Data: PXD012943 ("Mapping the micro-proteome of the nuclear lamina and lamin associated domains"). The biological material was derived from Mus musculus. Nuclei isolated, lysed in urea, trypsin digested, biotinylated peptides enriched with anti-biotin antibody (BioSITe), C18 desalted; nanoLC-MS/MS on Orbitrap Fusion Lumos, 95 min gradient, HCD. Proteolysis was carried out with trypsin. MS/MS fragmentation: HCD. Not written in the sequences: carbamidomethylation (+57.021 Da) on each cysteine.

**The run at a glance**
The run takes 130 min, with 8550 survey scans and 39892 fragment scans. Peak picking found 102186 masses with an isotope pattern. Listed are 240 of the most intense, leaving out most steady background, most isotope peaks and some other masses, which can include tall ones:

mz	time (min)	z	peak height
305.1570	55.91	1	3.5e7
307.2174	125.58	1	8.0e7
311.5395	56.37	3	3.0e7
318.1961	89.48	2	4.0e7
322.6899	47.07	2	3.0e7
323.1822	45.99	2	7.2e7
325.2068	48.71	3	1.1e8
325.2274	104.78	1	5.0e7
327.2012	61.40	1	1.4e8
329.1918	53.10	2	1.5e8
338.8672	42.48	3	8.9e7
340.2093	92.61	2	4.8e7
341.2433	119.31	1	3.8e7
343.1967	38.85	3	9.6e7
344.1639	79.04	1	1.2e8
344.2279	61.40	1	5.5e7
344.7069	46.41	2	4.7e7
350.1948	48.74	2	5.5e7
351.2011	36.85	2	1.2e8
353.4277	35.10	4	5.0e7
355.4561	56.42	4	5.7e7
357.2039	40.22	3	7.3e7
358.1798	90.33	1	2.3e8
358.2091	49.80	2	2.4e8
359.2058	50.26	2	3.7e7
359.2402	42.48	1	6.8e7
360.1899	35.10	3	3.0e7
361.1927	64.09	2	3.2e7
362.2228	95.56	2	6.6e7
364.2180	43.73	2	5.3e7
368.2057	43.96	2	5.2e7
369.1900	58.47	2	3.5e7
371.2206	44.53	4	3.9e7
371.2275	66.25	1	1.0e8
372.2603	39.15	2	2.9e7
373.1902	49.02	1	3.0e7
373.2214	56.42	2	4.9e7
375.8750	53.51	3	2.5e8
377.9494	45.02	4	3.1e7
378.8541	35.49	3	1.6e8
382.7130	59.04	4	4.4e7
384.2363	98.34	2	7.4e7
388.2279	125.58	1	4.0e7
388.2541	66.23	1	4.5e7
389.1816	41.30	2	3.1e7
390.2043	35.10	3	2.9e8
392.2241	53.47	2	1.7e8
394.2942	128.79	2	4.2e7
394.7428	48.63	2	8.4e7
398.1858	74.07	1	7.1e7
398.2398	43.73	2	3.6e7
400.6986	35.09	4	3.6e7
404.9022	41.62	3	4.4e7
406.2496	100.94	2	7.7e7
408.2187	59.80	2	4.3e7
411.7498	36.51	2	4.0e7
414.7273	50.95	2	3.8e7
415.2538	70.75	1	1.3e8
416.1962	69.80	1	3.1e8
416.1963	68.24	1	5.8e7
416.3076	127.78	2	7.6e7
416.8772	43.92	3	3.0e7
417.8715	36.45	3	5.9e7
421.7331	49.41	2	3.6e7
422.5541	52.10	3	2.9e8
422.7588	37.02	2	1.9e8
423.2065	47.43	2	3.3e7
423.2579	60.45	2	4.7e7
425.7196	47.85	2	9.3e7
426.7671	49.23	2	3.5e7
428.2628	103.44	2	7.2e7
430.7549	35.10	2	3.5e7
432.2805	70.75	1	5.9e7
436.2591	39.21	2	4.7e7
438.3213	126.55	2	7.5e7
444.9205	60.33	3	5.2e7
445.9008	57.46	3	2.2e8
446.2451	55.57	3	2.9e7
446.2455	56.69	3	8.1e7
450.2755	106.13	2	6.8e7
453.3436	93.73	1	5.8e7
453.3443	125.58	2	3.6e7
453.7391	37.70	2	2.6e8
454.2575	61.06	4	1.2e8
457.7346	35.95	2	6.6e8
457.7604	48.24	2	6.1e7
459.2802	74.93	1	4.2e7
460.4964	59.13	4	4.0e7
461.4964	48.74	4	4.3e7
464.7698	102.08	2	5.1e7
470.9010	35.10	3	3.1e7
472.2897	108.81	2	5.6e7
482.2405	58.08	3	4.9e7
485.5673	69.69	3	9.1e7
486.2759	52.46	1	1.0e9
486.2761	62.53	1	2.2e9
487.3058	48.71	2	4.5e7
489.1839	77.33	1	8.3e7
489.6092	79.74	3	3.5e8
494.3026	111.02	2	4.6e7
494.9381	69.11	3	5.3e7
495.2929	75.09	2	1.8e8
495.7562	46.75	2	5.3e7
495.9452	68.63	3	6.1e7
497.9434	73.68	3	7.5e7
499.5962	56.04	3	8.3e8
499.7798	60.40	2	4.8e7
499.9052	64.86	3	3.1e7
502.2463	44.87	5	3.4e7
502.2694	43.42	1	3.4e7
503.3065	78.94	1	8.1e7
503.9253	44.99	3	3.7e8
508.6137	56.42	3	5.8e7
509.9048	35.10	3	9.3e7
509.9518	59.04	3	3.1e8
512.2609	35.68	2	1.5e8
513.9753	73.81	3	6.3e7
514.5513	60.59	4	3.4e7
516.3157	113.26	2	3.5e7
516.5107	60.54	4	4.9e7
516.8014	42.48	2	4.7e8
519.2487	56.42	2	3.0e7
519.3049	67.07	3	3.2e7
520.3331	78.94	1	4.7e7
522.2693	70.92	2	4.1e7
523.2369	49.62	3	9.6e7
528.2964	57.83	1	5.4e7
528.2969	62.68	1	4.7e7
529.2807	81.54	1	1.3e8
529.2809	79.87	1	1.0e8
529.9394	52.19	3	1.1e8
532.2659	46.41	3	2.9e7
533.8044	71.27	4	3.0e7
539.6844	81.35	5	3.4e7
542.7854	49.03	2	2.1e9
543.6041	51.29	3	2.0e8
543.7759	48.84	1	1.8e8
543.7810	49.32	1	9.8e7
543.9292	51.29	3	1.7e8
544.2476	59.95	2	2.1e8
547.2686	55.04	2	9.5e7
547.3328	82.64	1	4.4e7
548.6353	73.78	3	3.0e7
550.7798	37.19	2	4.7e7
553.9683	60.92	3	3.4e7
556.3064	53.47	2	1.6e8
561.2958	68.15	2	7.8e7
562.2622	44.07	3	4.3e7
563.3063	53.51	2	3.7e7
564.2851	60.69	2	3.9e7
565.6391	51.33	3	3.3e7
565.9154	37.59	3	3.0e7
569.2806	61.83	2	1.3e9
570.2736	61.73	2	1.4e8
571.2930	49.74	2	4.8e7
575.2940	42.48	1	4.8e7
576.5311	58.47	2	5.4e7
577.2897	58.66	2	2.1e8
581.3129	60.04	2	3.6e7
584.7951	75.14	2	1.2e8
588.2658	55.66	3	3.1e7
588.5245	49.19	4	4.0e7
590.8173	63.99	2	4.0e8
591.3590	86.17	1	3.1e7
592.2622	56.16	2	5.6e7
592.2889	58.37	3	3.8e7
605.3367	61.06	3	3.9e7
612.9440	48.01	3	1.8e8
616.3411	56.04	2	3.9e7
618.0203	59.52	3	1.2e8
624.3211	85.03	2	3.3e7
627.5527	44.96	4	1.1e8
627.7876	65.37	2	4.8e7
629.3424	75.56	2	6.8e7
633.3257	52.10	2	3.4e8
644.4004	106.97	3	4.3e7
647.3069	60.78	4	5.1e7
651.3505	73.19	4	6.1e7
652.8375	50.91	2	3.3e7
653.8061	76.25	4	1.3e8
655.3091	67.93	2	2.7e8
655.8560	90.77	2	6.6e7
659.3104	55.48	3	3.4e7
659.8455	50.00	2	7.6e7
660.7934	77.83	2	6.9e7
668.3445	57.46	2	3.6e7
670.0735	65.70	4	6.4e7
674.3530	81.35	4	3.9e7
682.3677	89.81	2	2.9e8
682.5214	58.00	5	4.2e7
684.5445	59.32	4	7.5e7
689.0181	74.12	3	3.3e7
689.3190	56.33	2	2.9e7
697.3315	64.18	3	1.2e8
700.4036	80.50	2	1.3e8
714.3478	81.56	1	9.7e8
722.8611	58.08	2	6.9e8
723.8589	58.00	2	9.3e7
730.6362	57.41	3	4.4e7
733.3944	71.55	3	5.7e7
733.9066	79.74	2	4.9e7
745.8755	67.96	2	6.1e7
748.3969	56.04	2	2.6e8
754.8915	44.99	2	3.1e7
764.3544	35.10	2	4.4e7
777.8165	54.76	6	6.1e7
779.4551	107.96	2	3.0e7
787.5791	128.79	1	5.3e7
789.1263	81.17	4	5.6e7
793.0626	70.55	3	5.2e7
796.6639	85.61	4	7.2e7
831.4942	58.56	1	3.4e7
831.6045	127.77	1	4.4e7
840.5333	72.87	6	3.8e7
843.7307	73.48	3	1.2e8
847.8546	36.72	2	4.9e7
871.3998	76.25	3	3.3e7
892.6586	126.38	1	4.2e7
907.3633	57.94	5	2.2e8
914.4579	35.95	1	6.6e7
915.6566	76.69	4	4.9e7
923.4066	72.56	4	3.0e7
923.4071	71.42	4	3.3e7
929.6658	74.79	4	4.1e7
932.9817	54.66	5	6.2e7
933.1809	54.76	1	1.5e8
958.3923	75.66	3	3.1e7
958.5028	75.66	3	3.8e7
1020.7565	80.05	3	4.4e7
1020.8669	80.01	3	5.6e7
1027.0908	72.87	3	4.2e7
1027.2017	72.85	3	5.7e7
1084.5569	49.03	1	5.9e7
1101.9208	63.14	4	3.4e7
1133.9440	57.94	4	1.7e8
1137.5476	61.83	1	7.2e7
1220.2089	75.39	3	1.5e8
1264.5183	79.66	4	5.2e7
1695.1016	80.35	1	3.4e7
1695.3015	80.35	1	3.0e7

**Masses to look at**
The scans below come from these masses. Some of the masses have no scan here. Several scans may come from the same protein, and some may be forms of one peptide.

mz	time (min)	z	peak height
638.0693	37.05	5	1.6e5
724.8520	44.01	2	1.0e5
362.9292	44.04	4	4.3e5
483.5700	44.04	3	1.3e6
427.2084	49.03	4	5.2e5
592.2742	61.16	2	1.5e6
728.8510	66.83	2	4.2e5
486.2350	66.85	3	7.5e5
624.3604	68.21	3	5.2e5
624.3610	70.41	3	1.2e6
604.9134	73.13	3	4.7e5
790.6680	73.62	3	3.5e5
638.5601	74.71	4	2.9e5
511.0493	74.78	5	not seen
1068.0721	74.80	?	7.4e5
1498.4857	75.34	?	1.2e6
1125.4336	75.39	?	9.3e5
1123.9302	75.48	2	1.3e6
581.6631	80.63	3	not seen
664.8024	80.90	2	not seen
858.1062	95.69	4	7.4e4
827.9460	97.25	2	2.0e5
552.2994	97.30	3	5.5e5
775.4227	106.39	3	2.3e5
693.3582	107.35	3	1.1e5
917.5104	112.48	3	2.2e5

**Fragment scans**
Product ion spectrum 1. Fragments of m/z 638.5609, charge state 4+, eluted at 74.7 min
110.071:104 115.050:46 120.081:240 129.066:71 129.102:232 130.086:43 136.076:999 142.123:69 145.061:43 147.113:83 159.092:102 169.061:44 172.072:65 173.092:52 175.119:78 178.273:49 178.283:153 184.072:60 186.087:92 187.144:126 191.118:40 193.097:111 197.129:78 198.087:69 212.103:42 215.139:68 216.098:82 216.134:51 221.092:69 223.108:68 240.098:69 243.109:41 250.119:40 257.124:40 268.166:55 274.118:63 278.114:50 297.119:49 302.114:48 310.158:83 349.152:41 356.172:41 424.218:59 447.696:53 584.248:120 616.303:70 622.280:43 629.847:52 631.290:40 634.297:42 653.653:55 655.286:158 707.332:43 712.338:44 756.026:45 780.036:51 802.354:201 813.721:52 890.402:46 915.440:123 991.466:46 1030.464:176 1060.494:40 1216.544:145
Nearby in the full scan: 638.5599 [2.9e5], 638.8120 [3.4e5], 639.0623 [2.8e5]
Fragment matches: 147.113 is y1; 424.218 is y3; 584.248 is y4; 655.286 is y5; 802.354 is y6; 915.440 is y7; 1030.464 is y8; 1216.544 is y9; 991.466 is y16++; 756.026 is y18+++; 215.139 is b2; 129.102 is y1-H2O; 130.086 is y1-NH3; 707.332 is y11-H2O++; 197.129 is b2-H2O; 268.166 is b3-H2O; 187.144 is a2; 634.297 is precursor-NH3++++; 173.092 is int TA; 186.087 is int NA; 216.134 is int SK; 250.119 is int NY-CO; 274.118 is int WD-CO; 278.114 is int NY; 302.114 is int WD; 356.172 is int AFH; 110.071 is imm H; 120.081 is imm F; 136.076 is imm Y; 159.092 is imm W
Sequence: ITAFHNAHDLSKWDLFACNYK (very high)
Protein: Cohesin subunit SA-2 (Stag2, O35638)

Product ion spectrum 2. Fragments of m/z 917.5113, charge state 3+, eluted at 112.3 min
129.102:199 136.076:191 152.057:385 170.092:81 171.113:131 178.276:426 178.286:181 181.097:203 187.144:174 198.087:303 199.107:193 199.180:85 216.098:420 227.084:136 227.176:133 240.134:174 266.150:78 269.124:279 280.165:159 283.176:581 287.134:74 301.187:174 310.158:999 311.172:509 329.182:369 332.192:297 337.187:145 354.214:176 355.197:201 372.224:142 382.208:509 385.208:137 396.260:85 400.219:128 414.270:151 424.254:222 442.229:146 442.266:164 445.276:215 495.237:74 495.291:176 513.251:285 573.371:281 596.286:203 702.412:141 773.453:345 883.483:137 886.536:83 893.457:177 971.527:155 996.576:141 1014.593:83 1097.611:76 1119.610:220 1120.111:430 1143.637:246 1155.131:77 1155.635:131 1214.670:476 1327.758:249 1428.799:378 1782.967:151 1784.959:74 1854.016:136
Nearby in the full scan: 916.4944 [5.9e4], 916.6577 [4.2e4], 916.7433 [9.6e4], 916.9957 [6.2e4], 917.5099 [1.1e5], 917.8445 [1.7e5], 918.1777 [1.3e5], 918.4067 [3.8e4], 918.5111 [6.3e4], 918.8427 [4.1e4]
Fragment matches: 332.192 is y3; 445.276 is y4; 573.371 is y5; 702.412 is y6; 773.453 is y7; 886.536 is y8; 1014.593 is y9; 1143.637 is y10; 1214.670 is y11; 1327.758 is y12; 1428.799 is y13; 1782.967 is y14; 1854.016 is y15; 1119.610 is y19++; 1155.131 is y20++; 216.098 is b3; 329.182 is b4; 442.266 is b5; 129.102 is y1-H2O; 996.576 is y9-H2O; 883.483 is y14-NH3++; 198.087 is b3-H2O; 311.172 is b4-H2O; 424.254 is b5-H2O; 495.291 is b6-H2O; 301.187 is a4; 414.270 is a5; 171.113 is int PT-CO; 181.097 is int PT-H2O; 199.107 is int PT; 199.180 is int IL-CO; 227.176 is int IL; 385.208 is int PTVS; 442.229 is int IAEQ; 495.237 is int SAK[Biotin]-H2O; 513.251 is int SAK[Biotin]; 1120.111 is y19++ isotope; 1155.635 is y20++ isotope
Sequence: GGTILAPTVSAK[Biotin]TIAEQLAEKINAK (high)
Protein: Probable ATP-dependent RNA helicase DDX46 (Ddx46, Q569Z5)

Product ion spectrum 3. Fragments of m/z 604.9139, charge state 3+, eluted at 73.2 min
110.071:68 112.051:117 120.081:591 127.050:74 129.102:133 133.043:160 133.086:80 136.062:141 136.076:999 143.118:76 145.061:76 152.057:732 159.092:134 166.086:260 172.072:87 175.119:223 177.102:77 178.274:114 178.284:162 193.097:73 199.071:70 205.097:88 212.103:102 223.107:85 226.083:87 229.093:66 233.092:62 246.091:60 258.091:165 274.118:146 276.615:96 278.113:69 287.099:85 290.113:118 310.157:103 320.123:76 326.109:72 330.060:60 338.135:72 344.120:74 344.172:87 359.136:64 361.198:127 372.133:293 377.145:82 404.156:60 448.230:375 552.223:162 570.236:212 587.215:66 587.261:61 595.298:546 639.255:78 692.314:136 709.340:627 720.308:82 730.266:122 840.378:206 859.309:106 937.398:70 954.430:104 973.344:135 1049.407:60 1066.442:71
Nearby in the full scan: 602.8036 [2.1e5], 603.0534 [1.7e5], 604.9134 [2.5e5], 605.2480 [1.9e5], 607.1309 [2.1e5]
Fragment matches: 175.119 is y1; 361.198 is y2; 448.230 is y3; 595.298 is y4; 709.340 is y5; 840.378 is y6; 954.430 is y7; 258.091 is b2; 372.133 is b3; 570.236 is b5; 730.266 is b6; 859.309 is b7; 973.344 is b8; 344.172 is y2-NH3; 692.314 is y5-NH3; 937.398 is y7-NH3; 1066.442 is y8-NH3; 552.223 is b5-H2O; 133.043 is a1; 212.103 is int PN; 246.091 is int NM; 274.118 is int SW; 359.136 is int PTC; 120.081 is imm F; 159.092 is imm W
Sequence: CPNPTCENMNFSWR (very high)
Protein: RNA-binding protein FUS (Fus, P56959)

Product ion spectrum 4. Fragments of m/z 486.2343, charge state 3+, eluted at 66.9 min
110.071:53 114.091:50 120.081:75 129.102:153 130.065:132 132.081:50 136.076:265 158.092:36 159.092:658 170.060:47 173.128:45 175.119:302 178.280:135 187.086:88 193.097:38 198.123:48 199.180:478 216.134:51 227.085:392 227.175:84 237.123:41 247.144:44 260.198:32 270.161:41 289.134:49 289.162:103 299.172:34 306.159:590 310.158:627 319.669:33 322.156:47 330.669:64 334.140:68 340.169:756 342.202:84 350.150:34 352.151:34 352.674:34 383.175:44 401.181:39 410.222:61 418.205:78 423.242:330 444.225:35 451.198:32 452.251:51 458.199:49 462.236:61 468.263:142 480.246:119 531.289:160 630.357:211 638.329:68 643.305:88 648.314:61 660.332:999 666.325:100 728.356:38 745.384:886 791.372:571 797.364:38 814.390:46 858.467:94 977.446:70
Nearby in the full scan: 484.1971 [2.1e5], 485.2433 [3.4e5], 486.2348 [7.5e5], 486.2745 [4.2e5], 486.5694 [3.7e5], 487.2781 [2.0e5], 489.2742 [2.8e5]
Fragment matches: 175.119 is y1; 306.159 is y2; 660.332 is y3; 330.669 is y3++; 791.372 is y4; 977.446 is y5; 216.134 is b2; 159.092 is b3++; 480.246 is b4; 666.325 is b5; 797.364 is b6; 158.092 is y1-NH3; 289.134 is y2-NH3; 643.305 is y3-NH3; 322.156 is y3-NH3++; 198.123 is b2-H2O; 299.172 is b3-H2O; 462.236 is b4-H2O; 648.314 is b5-H2O; 452.251 is a4; 638.329 is a5; 334.140 is int STY-H2O; 350.150 is int YW; 352.151 is int STY; 451.198 is int TYW; 136.076 is imm Y
Sequence: KSTYWMK[Biotin]MR (high)
Protein: Zinc finger protein 512 (Znf512, Q69Z99)

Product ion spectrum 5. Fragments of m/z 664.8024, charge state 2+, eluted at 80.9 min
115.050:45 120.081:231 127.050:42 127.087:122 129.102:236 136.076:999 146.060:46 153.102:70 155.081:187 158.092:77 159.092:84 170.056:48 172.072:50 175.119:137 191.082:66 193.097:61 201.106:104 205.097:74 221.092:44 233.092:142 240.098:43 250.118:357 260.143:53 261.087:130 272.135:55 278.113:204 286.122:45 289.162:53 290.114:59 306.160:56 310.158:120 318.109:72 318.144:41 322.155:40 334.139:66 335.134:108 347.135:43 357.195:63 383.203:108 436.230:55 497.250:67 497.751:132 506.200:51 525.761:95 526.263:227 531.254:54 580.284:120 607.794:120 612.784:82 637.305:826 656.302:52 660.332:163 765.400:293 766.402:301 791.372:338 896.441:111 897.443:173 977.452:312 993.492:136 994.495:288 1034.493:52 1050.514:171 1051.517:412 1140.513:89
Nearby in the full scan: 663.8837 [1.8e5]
Relative to scan 4, the neutral mass is about 128.09 Da lighter. Shared peaks include that scan's y1, y2, y3, y4 and y5.
Fragment matches: 175.119 is y1; 306.160 is y2; 660.332 is y3; 791.372 is y4; 977.452 is y5; 1140.513 is y6; 158.092 is y1-NH3; 334.139 is b3-H2O; 136.076 is imm Y; 159.092 is imm W
Sequence: STYWMK[Biotin]MR (high)
Protein: Zinc finger protein 512 (Znf512, Q69Z99)

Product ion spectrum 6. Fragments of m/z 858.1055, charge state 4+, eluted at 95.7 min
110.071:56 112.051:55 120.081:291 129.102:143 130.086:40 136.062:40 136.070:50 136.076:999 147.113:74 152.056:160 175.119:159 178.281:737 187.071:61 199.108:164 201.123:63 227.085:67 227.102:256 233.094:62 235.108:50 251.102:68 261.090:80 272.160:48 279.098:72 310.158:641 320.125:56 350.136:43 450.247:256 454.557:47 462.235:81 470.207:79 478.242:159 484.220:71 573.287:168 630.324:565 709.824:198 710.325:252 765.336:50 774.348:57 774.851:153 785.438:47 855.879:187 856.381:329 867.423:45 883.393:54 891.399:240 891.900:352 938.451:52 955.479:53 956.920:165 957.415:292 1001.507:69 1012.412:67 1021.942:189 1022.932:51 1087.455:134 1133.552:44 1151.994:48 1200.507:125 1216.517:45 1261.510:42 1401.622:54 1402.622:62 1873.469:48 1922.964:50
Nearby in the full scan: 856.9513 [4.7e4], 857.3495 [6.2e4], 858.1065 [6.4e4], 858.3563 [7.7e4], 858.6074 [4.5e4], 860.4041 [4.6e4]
Fragment matches: 175.119 is y1; 450.247 is y3; 955.479 is y7; 478.242 is y7++; 710.325 is y11++; 774.851 is y12++; 856.381 is y13++; 891.900 is y14++; 957.415 is y15++; 1021.942 is y16++; 1087.455 is y17++; 1151.994 is y18++; 1200.507 is y19++; 867.423 is y6-NH3; 938.451 is y7-NH3; 1216.517 is y9-NH3; 1401.622 is y11-H2O; 1402.622 is y11-NH3; 883.393 is y14-NH3++; 320.125 is b3-H2O; 1012.412 is b9-H2O; 187.071 is int GE; 199.108 is int PE-CO; 227.102 is int PE; 233.094 is int SY-H2O; 235.108 is int AY; 251.102 is int SY; 261.090 is int EM; 279.098 is int YD; 350.136 is int YGE; 120.081 is imm F; 136.076 is imm Y
Sequence: SSYDYGELDPEMEMAYEGQ[Deamidated]YDAYRDQFR (moderate)
Protein: A-kinase anchor protein 8-like (Akap8l, Q9R0L7), if the peptide is right

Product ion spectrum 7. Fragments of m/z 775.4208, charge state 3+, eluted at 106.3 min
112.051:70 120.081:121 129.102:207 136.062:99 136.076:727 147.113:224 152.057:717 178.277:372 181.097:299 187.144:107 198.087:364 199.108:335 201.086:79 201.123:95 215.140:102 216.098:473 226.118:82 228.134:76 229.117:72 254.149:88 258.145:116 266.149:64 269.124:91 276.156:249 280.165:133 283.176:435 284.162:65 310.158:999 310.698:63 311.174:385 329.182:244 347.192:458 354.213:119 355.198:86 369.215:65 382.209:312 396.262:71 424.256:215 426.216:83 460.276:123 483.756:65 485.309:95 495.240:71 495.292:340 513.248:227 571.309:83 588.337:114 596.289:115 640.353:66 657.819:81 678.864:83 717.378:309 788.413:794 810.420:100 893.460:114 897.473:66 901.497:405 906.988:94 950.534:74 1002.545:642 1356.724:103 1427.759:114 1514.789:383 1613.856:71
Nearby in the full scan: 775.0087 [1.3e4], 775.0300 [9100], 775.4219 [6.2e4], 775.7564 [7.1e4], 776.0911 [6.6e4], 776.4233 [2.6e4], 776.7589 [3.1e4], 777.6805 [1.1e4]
Against scan 2, this peptide measures about 426.27 Da lighter. Recurring here: scan 2's b3 and b4. Moved by the same mass: that scan's y8 to 460.276 (y4 here), y10 to 717.378 (y6 here), y11 to 788.413 (y7 here), y12 to 901.497 (y8 here), y13 to 1002.545 (y9 here).
Fragment matches: 147.113 is y1; 276.156 is y2; 347.192 is y3; 460.276 is y4; 588.337 is y5; 717.378 is y6; 788.413 is y7; 901.497 is y8; 1002.545 is y9; 1356.724 is y10; 678.864 is y10++; 1427.759 is y11; 1514.789 is y12; 1613.856 is y13; 216.098 is b3; 329.182 is b4; 129.102 is y1-H2O; 258.145 is y2-H2O; 571.309 is y5-NH3; 897.473 is y15-H2O++; 198.087 is b3-H2O; 311.174 is b4-H2O; 424.256 is b5-H2O; 495.292 is b6-H2O; 950.534 is b11-H2O; 181.097 is int PT-H2O; 187.144 is int TI-CO; 199.108 is int PT; 201.086 is int AE; 201.123 is int TV; 215.140 is int TI; 369.215 is int APTV; 426.216 is int AK[Biotin]; 495.240 is int SAK[Biotin]-H2O; 513.248 is int SAK[Biotin]; 640.353 is int AK[Biotin]TI; 810.420 is int PTVSAK[Biotin]
Sequence: GGTILAPTVSAK[Biotin]TIAEQLAEK (high)
Protein: Probable ATP-dependent RNA helicase DDX46 (Ddx46, Q569Z5)

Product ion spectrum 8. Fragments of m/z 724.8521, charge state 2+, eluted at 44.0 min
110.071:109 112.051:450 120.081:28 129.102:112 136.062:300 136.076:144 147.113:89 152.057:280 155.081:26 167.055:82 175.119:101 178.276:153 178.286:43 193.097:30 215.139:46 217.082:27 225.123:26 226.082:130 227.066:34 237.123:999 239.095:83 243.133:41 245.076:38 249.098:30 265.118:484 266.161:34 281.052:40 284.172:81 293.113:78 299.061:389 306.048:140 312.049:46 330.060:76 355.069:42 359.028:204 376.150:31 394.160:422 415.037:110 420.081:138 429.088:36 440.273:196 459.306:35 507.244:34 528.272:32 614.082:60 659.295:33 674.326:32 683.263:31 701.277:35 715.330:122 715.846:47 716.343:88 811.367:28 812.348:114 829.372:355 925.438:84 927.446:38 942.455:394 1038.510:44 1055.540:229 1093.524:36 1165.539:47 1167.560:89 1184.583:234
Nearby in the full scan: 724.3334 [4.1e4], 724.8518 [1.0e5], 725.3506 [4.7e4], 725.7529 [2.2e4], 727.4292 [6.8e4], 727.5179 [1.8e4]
Fragment matches: 147.113 is y1; 284.172 is y2; 440.273 is y3; 715.330 is y5; 829.372 is y6; 942.455 is y7; 1055.540 is y8; 528.272 is y8++; 1184.583 is y9; 674.326 is y10++; 265.118 is b2; 394.160 is b3; 507.244 is b4; 1165.539 is b9; 129.102 is y1-H2O; 266.161 is y2-H2O; 811.367 is y6-H2O; 812.348 is y6-NH3; 925.438 is y7-NH3; 1038.510 is y8-NH3; 1167.560 is y9-NH3; 376.150 is b3-H2O; 237.123 is a2; 715.846 is precursor-H2O++; 716.343 is precursor-NH3++; 215.139 is int EL-CO; 225.123 is int EL-H2O; 243.133 is int EL; 293.113 is int YE; 110.071 is imm H; 136.076 is imm Y
Sequence: TYELLNCDRHK (very high)
Protein: Ribosomal RNA small subunit methyltransferase NEP1 (Emg1, O35130)

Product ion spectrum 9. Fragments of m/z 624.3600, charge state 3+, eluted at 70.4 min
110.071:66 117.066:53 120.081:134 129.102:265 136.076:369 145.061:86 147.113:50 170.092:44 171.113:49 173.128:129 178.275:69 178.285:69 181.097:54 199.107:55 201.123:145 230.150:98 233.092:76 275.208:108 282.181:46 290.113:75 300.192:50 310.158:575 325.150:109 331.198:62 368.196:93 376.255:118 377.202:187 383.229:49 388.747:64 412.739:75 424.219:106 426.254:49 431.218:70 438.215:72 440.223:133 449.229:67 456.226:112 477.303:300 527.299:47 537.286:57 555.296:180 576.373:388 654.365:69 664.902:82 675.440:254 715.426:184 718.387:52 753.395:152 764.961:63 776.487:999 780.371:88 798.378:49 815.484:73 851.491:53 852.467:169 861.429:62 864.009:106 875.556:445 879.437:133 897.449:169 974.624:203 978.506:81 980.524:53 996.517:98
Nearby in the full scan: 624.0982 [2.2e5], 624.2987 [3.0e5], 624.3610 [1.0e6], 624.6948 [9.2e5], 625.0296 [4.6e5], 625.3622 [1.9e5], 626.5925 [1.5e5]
Fragment matches: 147.113 is y1; 275.208 is y2; 376.255 is y3; 477.303 is y4; 576.373 is y5; 675.440 is y6; 776.487 is y7; 388.747 is y7++; 875.556 is y8; 974.624 is y9; 664.902 is y10++; 715.426 is y11++; 764.961 is y12++; 815.484 is y13++; 864.009 is y14++; 145.061 is b2; 897.449 is b7; 449.229 is b7++; 996.517 is b8; 129.102 is y1-H2O; 230.150 is y4-H2O++; 325.150 is b4-H2O; 424.219 is b5-H2O; 879.437 is b7-H2O; 440.223 is b7-H2O++; 978.506 is b8-H2O; 117.066 is a2; 171.113 is int PT-CO; 173.128 is int TV-CO; 181.097 is int PT-H2O; 199.107 is int PT; 201.123 is int TV; 282.181 is int VVT-H2O; 300.192 is int VVT; 331.198 is int TTK; 438.215 is int TK[Biotin]-H2O; 456.226 is int TK[Biotin]; 537.286 is int VTK[Biotin]-H2O; 555.296 is int VTK[Biotin]; 654.365 is int VTK[Biotin]V; 753.395 is int PTVTK[Biotin]; 852.467 is int PTVTK[Biotin]V
Sequence: SGPTVTK[Biotin]VVTVVTTKK (high)
Protein: Probable ATP-dependent RNA helicase DDX46 (Ddx46, Q569Z5)

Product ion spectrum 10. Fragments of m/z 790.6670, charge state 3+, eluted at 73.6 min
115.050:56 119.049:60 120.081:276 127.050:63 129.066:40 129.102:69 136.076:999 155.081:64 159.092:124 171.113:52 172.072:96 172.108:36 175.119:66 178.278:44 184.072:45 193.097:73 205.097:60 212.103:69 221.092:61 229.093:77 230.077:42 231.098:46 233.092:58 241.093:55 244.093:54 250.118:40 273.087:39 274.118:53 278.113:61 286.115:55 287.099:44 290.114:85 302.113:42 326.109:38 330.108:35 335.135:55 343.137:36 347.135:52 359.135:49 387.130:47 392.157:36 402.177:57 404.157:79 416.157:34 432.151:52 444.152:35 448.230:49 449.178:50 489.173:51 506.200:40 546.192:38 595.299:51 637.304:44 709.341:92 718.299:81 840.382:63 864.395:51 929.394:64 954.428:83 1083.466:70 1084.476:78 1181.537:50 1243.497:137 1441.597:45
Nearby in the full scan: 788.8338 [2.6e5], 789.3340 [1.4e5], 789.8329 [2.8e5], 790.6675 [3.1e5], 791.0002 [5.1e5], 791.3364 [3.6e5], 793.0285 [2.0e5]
Against scan 3, this peptide measures about 557.26 Da heavier. The peaks in common include that scan's y1, y3, y4, y5, y6 and y7. Shifted by that mass: that scan's b3 to 929.394 (b8 here).
Fragment matches: 175.119 is y1; 448.230 is y3; 595.299 is y4; 709.341 is y5; 840.382 is y6; 954.428 is y7; 1083.466 is y8; 1243.497 is y9; 1441.597 is y11; 129.066 is b2; 244.093 is b3; 718.299 is b6; 929.394 is b8; 359.135 is int GDW; 489.173 is int ENMN; 120.081 is imm F; 159.092 is imm W; 1084.476 is y8 isotope
Sequence: AGDWKCPNPTCENMNFSWR (very high)
Protein: RNA-binding protein FUS (Fus, P56959)

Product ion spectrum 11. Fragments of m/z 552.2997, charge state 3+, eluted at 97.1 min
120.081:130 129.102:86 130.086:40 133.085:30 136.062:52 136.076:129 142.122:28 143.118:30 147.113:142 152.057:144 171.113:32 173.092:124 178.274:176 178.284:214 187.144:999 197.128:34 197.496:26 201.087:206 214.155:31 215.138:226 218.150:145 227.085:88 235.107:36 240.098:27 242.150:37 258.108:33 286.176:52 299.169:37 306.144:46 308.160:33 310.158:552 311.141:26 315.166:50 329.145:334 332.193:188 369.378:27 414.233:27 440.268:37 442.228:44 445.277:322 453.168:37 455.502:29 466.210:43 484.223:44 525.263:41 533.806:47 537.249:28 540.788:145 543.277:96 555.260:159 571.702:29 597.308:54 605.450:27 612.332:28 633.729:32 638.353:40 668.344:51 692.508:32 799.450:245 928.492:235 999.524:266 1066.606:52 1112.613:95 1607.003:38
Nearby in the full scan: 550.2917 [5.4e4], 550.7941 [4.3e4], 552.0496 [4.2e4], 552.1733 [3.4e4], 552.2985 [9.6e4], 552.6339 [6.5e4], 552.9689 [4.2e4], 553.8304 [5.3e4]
Fragment matches: 147.113 is y1; 218.150 is y2; 332.193 is y3; 445.277 is y4; 799.450 is y5; 928.492 is y6; 999.524 is y7; 1112.613 is y8; 215.138 is b2; 286.176 is b3; 543.277 is b5; 129.102 is y1-H2O; 130.086 is y1-NH3; 315.166 is y3-NH3; 612.332 is y9-NH3++; 197.128 is b2-H2O; 525.263 is b5-H2O; 638.353 is b6-H2O; 187.144 is a2; 173.092 is int AE-CO; 201.087 is int AE; 214.155 is int QL-CO; 240.098 is int EQ-H2O; 242.150 is int QL; 258.108 is int EQ; 299.169 is int INA; 329.145 is int AEQ; 442.228 is int IAEQ; 466.210 is int EK[Biotin]-H2O; 484.223 is int EK[Biotin]; 537.249 is int AEK[Biotin]-H2O; 555.260 is int AEK[Biotin]; 597.308 is int EK[Biotin]I; 668.344 is int LAEK[Biotin]
Sequence: TIAEQLAEK[Biotin]INAK (high)
Protein: Probable ATP-dependent RNA helicase DDX46 (Ddx46, Q569Z5)

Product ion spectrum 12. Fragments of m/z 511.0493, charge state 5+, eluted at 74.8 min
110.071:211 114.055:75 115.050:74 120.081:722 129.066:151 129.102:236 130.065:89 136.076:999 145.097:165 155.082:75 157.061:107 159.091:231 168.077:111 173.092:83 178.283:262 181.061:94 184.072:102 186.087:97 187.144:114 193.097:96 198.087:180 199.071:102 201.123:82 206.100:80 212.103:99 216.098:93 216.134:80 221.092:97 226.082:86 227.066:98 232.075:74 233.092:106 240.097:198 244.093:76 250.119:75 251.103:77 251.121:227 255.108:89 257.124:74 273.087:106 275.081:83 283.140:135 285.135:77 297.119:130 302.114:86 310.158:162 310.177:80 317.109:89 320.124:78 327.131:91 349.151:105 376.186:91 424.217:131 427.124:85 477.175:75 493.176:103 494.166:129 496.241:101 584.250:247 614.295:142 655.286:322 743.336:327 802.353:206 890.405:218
The same neutral mass as scan 1, at another charge and at about the same time. Recurring here: that scan's y3, y4, y5 and y6.
Fragment matches: 310.177 is y2; 424.217 is y3; 584.250 is y4; 655.286 is y5; 802.353 is y6; 129.102 is y1-H2O; 890.405 is y14-NH3++; 187.144 is a2; 376.186 is int DLF; 110.071 is imm H; 120.081 is imm F; 136.076 is imm Y; 159.091 is imm W
Sequence: ITAFHNAHDLSKWDLFACNYK (high)
Protein: Cohesin subunit SA-2 (Stag2, O35638)

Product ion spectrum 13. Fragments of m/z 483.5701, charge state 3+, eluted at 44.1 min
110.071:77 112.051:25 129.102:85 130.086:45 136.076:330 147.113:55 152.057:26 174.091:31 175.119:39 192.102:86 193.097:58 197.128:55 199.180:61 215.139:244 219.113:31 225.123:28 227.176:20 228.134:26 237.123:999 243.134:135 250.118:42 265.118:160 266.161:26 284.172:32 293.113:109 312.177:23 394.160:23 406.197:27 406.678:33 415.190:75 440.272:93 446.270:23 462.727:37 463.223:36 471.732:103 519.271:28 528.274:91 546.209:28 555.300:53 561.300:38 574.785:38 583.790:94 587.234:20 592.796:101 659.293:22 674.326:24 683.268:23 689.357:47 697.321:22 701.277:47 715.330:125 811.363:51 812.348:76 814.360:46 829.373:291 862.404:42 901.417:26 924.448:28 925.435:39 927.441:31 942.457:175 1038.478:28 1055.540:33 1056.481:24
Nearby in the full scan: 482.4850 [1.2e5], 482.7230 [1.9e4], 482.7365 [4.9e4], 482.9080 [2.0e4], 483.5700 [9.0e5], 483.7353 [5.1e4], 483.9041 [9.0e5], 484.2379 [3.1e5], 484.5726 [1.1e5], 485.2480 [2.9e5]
Same neutral mass as scan 8, at another charge and at about the same time. Shared peaks include that scan's y2, y3, y5, y6, y7, y8, y8++ and y10++.
Fragment matches: 147.113 is y1; 284.172 is y2; 440.272 is y3; 555.300 is y4; 715.330 is y5; 829.373 is y6; 415.190 is y6++; 942.457 is y7; 471.732 is y7++; 1055.540 is y8; 528.274 is y8++; 592.796 is y9++; 674.326 is y10++; 265.118 is b2; 394.160 is b3; 129.102 is y1-H2O; 130.086 is y1-NH3; 266.161 is y2-H2O; 697.321 is y5-H2O; 811.363 is y6-H2O; 812.348 is y6-NH3; 406.678 is y6-NH3++; 924.448 is y7-H2O; 925.435 is y7-NH3; 462.727 is y7-H2O++; 463.223 is y7-NH3++; 519.271 is y8-H2O++; 583.790 is y9-H2O++; 237.123 is a2; 199.180 is int LL-CO; 215.139 is int EL-CO; 225.123 is int EL-H2O; 227.176 is int LL; 228.134 is int LN; 243.134 is int EL; 293.113 is int YE; 406.197 is int YEL; 546.209 is int NCDR; 110.071 is imm H; 136.076 is imm Y
Sequence: TYELLNCDRHK (very high)
Protein: Ribosomal RNA small subunit methyltransferase NEP1 (Emg1, O35130)

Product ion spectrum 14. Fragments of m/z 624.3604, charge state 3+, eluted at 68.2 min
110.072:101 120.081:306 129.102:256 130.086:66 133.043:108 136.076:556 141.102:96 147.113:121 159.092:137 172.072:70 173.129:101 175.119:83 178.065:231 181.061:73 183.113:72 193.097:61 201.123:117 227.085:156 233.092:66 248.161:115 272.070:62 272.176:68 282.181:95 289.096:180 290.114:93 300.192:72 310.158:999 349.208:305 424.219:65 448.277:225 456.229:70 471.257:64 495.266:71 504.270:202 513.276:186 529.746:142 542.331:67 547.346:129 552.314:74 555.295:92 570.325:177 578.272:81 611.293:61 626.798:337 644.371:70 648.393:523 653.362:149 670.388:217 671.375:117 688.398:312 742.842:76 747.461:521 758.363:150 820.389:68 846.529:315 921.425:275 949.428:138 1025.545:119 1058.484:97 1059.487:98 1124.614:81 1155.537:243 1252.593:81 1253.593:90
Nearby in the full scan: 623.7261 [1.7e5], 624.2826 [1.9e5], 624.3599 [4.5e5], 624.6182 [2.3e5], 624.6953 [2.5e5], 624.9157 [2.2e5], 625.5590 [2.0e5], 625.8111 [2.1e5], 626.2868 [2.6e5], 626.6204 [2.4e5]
Fragment matches: 147.113 is y1; 248.161 is y2; 349.208 is y3; 448.277 is y4; 547.346 is y5; 648.393 is y6; 747.461 is y7; 846.529 is y8; 471.257 is b5; 570.325 is b6; 671.375 is b7; 1025.545 is b8; 513.276 is b8++; 1124.614 is b9; 129.102 is y1-H2O; 130.086 is y1-NH3; 552.314 is b6-H2O; 653.362 is b7-H2O; 504.270 is b8-H2O++; 542.331 is a6; 282.181 is int VVT-H2O; 300.192 is int VVT; 555.295 is int VTK[Biotin]
Sequence: KSGPTVTK[Biotin]VVTVVTTK (high)
Protein: Probable ATP-dependent RNA helicase DDX46 (Ddx46, Q569Z5)

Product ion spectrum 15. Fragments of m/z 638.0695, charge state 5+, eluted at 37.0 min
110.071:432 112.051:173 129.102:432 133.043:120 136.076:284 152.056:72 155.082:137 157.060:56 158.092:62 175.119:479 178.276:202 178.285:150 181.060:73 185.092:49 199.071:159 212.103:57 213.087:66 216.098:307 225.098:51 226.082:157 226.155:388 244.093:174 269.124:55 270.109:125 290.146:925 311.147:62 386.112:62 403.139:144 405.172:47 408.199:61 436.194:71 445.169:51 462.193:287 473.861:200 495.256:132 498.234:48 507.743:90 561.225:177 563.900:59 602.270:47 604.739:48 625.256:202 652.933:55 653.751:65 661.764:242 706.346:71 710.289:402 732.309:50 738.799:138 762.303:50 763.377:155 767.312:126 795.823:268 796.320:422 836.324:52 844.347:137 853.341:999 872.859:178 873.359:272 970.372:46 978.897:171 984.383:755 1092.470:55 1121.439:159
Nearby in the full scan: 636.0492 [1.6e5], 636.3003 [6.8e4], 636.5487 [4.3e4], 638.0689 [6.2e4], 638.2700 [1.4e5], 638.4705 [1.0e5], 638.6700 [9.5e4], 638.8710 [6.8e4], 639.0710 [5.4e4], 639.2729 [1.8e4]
Fragment matches: 175.119 is y1; 290.146 is y2; 405.172 is y3; 462.193 is y4; 625.256 is y5; 796.320 is y7; 853.341 is y8; 984.383 is y9; 1121.439 is y10; 561.225 is y10++; 604.739 is y11++; 661.764 is y13++; 710.289 is y14++; 473.861 is y14+++; 738.799 is y15++; 767.312 is y16++; 795.823 is y17++; 844.347 is y18++; 872.859 is y19++; 978.897 is y21++; 652.933 is y21+++; 244.093 is b2; 158.092 is y1-NH3; 445.169 is y4-NH3; 836.324 is y8-NH3; 226.082 is b2-H2O; 386.112 is b3-H2O; 216.098 is a2; 155.082 is int GP; 185.092 is int PD-CO; 212.103 is int GPG; 213.087 is int PD; 225.098 is int SH; 226.155 is int PK; 269.124 is int GPGG; 270.109 is int PDG; 403.139 is int CNQ; 436.194 is int PGGSH; 495.256 is int PKPDG; 110.071 is imm H; 133.043 is imm C(cam); 136.076 is imm Y; 873.359 is y19++ isotope
Sequence: NECNQCKAPKPDGPGGGPGGSHMGGNYGDDR (very high)
Protein: RNA-binding protein FUS (Fus, P56959)

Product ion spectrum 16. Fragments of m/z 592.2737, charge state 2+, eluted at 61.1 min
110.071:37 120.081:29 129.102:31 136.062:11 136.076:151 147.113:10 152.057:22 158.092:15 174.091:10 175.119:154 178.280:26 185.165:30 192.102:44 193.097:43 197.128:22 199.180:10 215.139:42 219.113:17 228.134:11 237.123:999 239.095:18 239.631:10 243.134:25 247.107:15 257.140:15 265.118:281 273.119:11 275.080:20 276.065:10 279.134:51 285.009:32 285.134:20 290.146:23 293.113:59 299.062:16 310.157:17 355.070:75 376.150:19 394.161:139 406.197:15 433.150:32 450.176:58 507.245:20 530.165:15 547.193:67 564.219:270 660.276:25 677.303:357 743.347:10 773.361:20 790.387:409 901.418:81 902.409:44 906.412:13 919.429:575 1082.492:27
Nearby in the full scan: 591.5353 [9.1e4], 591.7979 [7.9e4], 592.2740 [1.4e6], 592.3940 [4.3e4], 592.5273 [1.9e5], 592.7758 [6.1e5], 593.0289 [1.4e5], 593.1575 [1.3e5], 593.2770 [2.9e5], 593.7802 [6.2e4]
Compared with scan 13, this peptide measures about 265.16 Da lighter. Shared peaks include that scan's b2 and b3. Moved by the same mass: that scan's y3 to 175.119 (y1 here), y4 to 290.146 (y2 here), y5 to 450.176 (y3 here), y6 to 564.219 (y4 here), y7 to 677.303 (y5 here).
Fragment matches: 175.119 is y1; 290.146 is y2; 450.176 is y3; 564.219 is y4; 677.303 is y5; 790.387 is y6; 919.429 is y7; 1082.492 is y8; 265.118 is b2; 394.161 is b3; 507.245 is b4; 158.092 is y1-NH3; 273.119 is y2-NH3; 433.150 is y3-NH3; 547.193 is y4-NH3; 660.276 is y5-NH3; 773.361 is y6-NH3; 901.418 is y7-H2O; 902.409 is y7-NH3; 247.107 is b2-H2O; 376.150 is b3-H2O; 237.123 is a2; 215.139 is int EL-CO; 228.134 is int LN; 243.134 is int EL; 275.080 is int NC; 276.065 is int CD; 293.113 is int YE; 406.197 is int YEL; 136.076 is imm Y
Sequence: TYELLNCDR (very high)
Protein: Ribosomal RNA small subunit methyltransferase NEP1 (Emg1, O35130)

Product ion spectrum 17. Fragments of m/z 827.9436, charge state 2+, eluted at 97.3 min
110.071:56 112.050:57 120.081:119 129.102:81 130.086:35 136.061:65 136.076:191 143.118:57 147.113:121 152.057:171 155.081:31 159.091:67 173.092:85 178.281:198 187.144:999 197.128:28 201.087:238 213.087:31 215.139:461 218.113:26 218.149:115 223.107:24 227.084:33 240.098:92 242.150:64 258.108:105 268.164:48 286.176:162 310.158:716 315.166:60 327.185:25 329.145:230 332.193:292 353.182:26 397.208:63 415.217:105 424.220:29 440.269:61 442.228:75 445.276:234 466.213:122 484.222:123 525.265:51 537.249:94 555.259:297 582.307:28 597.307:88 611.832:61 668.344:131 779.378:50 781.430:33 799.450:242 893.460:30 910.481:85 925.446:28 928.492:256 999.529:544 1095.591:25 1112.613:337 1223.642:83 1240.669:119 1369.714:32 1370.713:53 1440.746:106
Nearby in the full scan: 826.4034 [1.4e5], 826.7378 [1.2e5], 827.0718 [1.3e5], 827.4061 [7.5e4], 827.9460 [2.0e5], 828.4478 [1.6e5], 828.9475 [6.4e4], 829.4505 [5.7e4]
Same neutral mass as scan 11, at another charge and at about the same time. The peaks in common include scan 11's y1, y2, y3, y4, y5, y6, y7 and y8.
Fragment matches: 147.113 is y1; 218.149 is y2; 332.193 is y3; 445.276 is y4; 799.450 is y5; 928.492 is y6; 999.529 is y7; 1112.613 is y8; 1240.669 is y9; 1369.714 is y10; 1440.746 is y11; 215.139 is b2; 286.176 is b3; 415.217 is b4; 129.102 is y1-H2O; 130.086 is y1-NH3; 315.166 is y3-NH3; 910.481 is y6-H2O; 1095.591 is y8-NH3; 1223.642 is y9-NH3; 611.832 is y9-H2O++; 197.128 is b2-H2O; 268.164 is b3-H2O; 397.208 is b4-H2O; 525.265 is b5-H2O; 187.144 is a2; 173.092 is int AE-CO; 201.087 is int AE; 240.098 is int EQ-H2O; 242.150 is int QL; 258.108 is int EQ; 329.145 is int AEQ; 442.228 is int IAEQ; 466.213 is int EK[Biotin]-H2O; 484.222 is int EK[Biotin]; 537.249 is int AEK[Biotin]-H2O; 555.259 is int AEK[Biotin]; 582.307 is int K[Biotin]IN; 597.307 is int EK[Biotin]I; 668.344 is int LAEK[Biotin]; 1370.713 is y10 isotope
Sequence: TIAEQLAEK[Biotin]INAK (high)
Protein: Probable ATP-dependent RNA helicase DDX46 (Ddx46, Q569Z5)

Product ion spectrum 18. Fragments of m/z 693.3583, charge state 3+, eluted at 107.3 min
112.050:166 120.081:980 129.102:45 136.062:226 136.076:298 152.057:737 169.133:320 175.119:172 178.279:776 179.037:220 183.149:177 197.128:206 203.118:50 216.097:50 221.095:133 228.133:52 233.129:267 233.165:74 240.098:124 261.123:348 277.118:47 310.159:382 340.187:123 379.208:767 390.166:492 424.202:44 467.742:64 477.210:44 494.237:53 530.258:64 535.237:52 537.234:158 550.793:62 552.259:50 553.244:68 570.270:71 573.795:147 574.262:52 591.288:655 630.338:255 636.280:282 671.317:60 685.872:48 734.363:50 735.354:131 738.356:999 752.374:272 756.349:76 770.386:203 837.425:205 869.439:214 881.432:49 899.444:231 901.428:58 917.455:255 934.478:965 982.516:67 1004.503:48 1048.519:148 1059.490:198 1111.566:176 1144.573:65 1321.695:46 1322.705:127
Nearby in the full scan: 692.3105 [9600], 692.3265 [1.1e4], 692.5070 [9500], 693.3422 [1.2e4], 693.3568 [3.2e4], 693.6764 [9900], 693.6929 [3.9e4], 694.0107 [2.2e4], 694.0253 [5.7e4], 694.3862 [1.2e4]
Fragment matches: 175.119 is y1; 379.208 is y3; 494.237 is y4; 591.288 is y5; 738.356 is y6; 837.425 is y7; 934.478 is y8; 467.742 is y8++; 1048.519 is y9; 216.097 is b2; 570.270 is b3; 671.317 is b4; 770.386 is b5; 917.455 is b6; 1144.573 is b8; 477.210 is y4-NH3; 574.262 is y5-NH3; 552.259 is b3-H2O; 553.244 is b3-NH3; 752.374 is b5-H2O; 899.444 is b6-H2O; 169.133 is int PV-CO; 197.128 is int PV; 228.133 is int IN; 120.081 is imm F
Sequence: QSK[Biotin]TVFINPVFPDGFR (high)
Protein: Ligand-dependent nuclear receptor-interacting factor 1 (Lrif1, Q8CDD9)

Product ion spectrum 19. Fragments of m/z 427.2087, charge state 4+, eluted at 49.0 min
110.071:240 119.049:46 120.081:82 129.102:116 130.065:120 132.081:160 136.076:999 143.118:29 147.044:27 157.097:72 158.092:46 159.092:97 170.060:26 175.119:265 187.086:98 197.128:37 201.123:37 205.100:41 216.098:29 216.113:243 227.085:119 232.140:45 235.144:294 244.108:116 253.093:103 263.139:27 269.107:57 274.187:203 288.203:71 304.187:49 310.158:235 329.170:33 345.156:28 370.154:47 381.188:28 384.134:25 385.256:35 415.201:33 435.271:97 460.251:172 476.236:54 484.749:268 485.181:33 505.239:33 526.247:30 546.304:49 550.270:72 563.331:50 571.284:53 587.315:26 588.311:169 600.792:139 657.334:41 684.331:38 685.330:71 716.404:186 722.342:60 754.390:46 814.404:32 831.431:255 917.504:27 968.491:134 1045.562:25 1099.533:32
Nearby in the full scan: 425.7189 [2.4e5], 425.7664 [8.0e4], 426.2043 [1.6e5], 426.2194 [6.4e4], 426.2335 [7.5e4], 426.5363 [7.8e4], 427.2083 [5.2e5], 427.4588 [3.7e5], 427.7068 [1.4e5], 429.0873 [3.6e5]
Fragment matches: 175.119 is y1; 274.187 is y2; 460.251 is y4; 588.311 is y5; 716.404 is y6; 831.431 is y7; 968.491 is y8; 484.749 is y8++; 1099.533 is y9; 550.270 is y9++; 600.792 is y10++; 722.342 is y12++; 263.139 is b2; 158.092 is y1-NH3; 571.284 is y5-NH3; 814.404 is y7-NH3; 476.236 is y8-NH3++; 235.144 is a2; 129.102 is int VG-CO; 157.097 is int VG; 216.113 is int GW-CO; 244.108 is int GW; 253.093 is int HD; 269.107 is int MH; 345.156 is int GWT; 370.154 is int TMH; 381.188 is int HDK; 384.134 is int MHD; 485.181 is int TMHD; 110.071 is imm H; 136.076 is imm Y; 159.092 is imm W
Sequence: YVGWTMHDKQGEVR (very high)
Protein: Cohesin subunit SA-2 (Stag2, O35638)

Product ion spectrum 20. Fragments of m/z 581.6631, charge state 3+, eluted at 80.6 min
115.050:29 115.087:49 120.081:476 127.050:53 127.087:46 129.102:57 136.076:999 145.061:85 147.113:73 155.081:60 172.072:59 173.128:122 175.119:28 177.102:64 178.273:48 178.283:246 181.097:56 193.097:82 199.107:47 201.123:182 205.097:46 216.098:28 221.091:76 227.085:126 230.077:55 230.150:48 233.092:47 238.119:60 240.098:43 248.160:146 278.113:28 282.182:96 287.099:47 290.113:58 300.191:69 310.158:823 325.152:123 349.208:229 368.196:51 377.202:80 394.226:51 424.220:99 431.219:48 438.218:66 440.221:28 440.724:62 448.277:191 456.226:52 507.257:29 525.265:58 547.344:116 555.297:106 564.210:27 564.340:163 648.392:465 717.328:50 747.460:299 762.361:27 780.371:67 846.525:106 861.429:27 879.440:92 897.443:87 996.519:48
Compared with scan 9, the neutral mass is about 128.09 Da lighter. Shared peaks include scan 9's b2, b7, b8 and y1. Shifted by that mass: scan 9's y3 to 248.160 (y2 here), y4 to 349.208 (y3 here), y5 to 448.277 (y4 here), y6 to 547.344 (y5 here), y7 to 648.392 (y6 here).
Fragment matches: 147.113 is y1; 248.160 is y2; 349.208 is y3; 448.277 is y4; 547.344 is y5; 648.392 is y6; 747.460 is y7; 846.525 is y8; 145.061 is b2; 897.443 is b7; 996.519 is b8; 129.102 is y1-H2O; 230.150 is y2-H2O; 127.050 is b2-H2O; 325.152 is b4-H2O; 424.220 is b5-H2O; 525.265 is b6-H2O; 879.440 is b7-H2O; 440.221 is b7-H2O++; 282.182 is int VVT-H2O; 300.191 is int VVT; 555.297 is int VTK[Biotin]
Sequence: SGPTVTK[Biotin]VVTVVTTK (high)
Protein: Probable ATP-dependent RNA helicase DDX46 (Ddx46, Q569Z5)

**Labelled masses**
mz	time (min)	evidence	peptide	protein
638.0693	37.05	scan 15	NECNQCKAPKPDGPGGGPGGSHMGGNYGDDR	Fus
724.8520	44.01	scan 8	TYELLNCDRHK	Emg1
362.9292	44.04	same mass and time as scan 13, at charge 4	TYELLNCDRHK	Emg1
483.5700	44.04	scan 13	TYELLNCDRHK	Emg1
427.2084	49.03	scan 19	YVGWTMHDKQGEVR	Stag2
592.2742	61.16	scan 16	TYELLNCDR	Emg1
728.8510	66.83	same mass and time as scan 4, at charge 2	KSTYWMK[Biotin]MR	Znf512
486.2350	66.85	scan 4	KSTYWMK[Biotin]MR	Znf512
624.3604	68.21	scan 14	KSGPTVTK[Biotin]VVTVVTTK	Ddx46
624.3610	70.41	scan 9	SGPTVTK[Biotin]VVTVVTTKK	Ddx46
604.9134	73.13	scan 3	CPNPTCENMNFSWR	Fus
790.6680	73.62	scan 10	AGDWKCPNPTCENMNFSWR	Fus
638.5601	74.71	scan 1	ITAFHNAHDLSKWDLFACNYK	Stag2
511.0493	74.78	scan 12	ITAFHNAHDLSKWDLFACNYK	Stag2
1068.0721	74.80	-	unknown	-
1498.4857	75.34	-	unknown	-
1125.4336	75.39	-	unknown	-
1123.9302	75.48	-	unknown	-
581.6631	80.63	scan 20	SGPTVTK[Biotin]VVTVVTTK	Ddx46
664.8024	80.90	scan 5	STYWMK[Biotin]MR	Znf512
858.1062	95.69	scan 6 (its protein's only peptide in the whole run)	SSYDYGELDPEMEMAYEGQ[Deamidated]YDAYRDQFR (uncertain)	Akap8l, if the peptide is right (rests on one peptide)
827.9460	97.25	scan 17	TIAEQLAEK[Biotin]INAK	Ddx46
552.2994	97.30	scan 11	TIAEQLAEK[Biotin]INAK	Ddx46
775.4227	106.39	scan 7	GGTILAPTVSAK[Biotin]TIAEQLAEK	Ddx46
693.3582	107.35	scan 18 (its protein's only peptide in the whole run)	QSK[Biotin]TVFINPVFPDGFR	Lrif1 (rests on one peptide)
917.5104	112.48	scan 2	GGTILAPTVSAK[Biotin]TIAEQLAEKINAK	Ddx46

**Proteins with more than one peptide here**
- Scans 1, 12 and 19: 2 peptides of Cohesin subunit SA-2 (Stag2, O35638). These scans cover residues 331-344 and 694-714 of its 1231 residues.
- Scans 2, 7, 9, 11, 14, 17 and 20: 6 peptides of Probable ATP-dependent RNA helicase DDX46 (Ddx46, Q569Z5). These scans cover residues 256-272 and 884-908 of its 1032 residues.
- Scans 3, 10 and 15: 3 peptides of RNA-binding protein FUS (Fus, P56959). These scans cover residues 416-465 of its 518 residues.
- Scans 4 and 5: 2 peptides of Zinc finger protein 512 (Znf512, Q69Z99). These scans cover residues 73-81 of its 562 residues.
- Scans 8, 13 and 16: 2 peptides of Ribosomal RNA small subunit methyltransferase NEP1 (Emg1, O35130). These scans cover residues 60-70 of its 244 residues.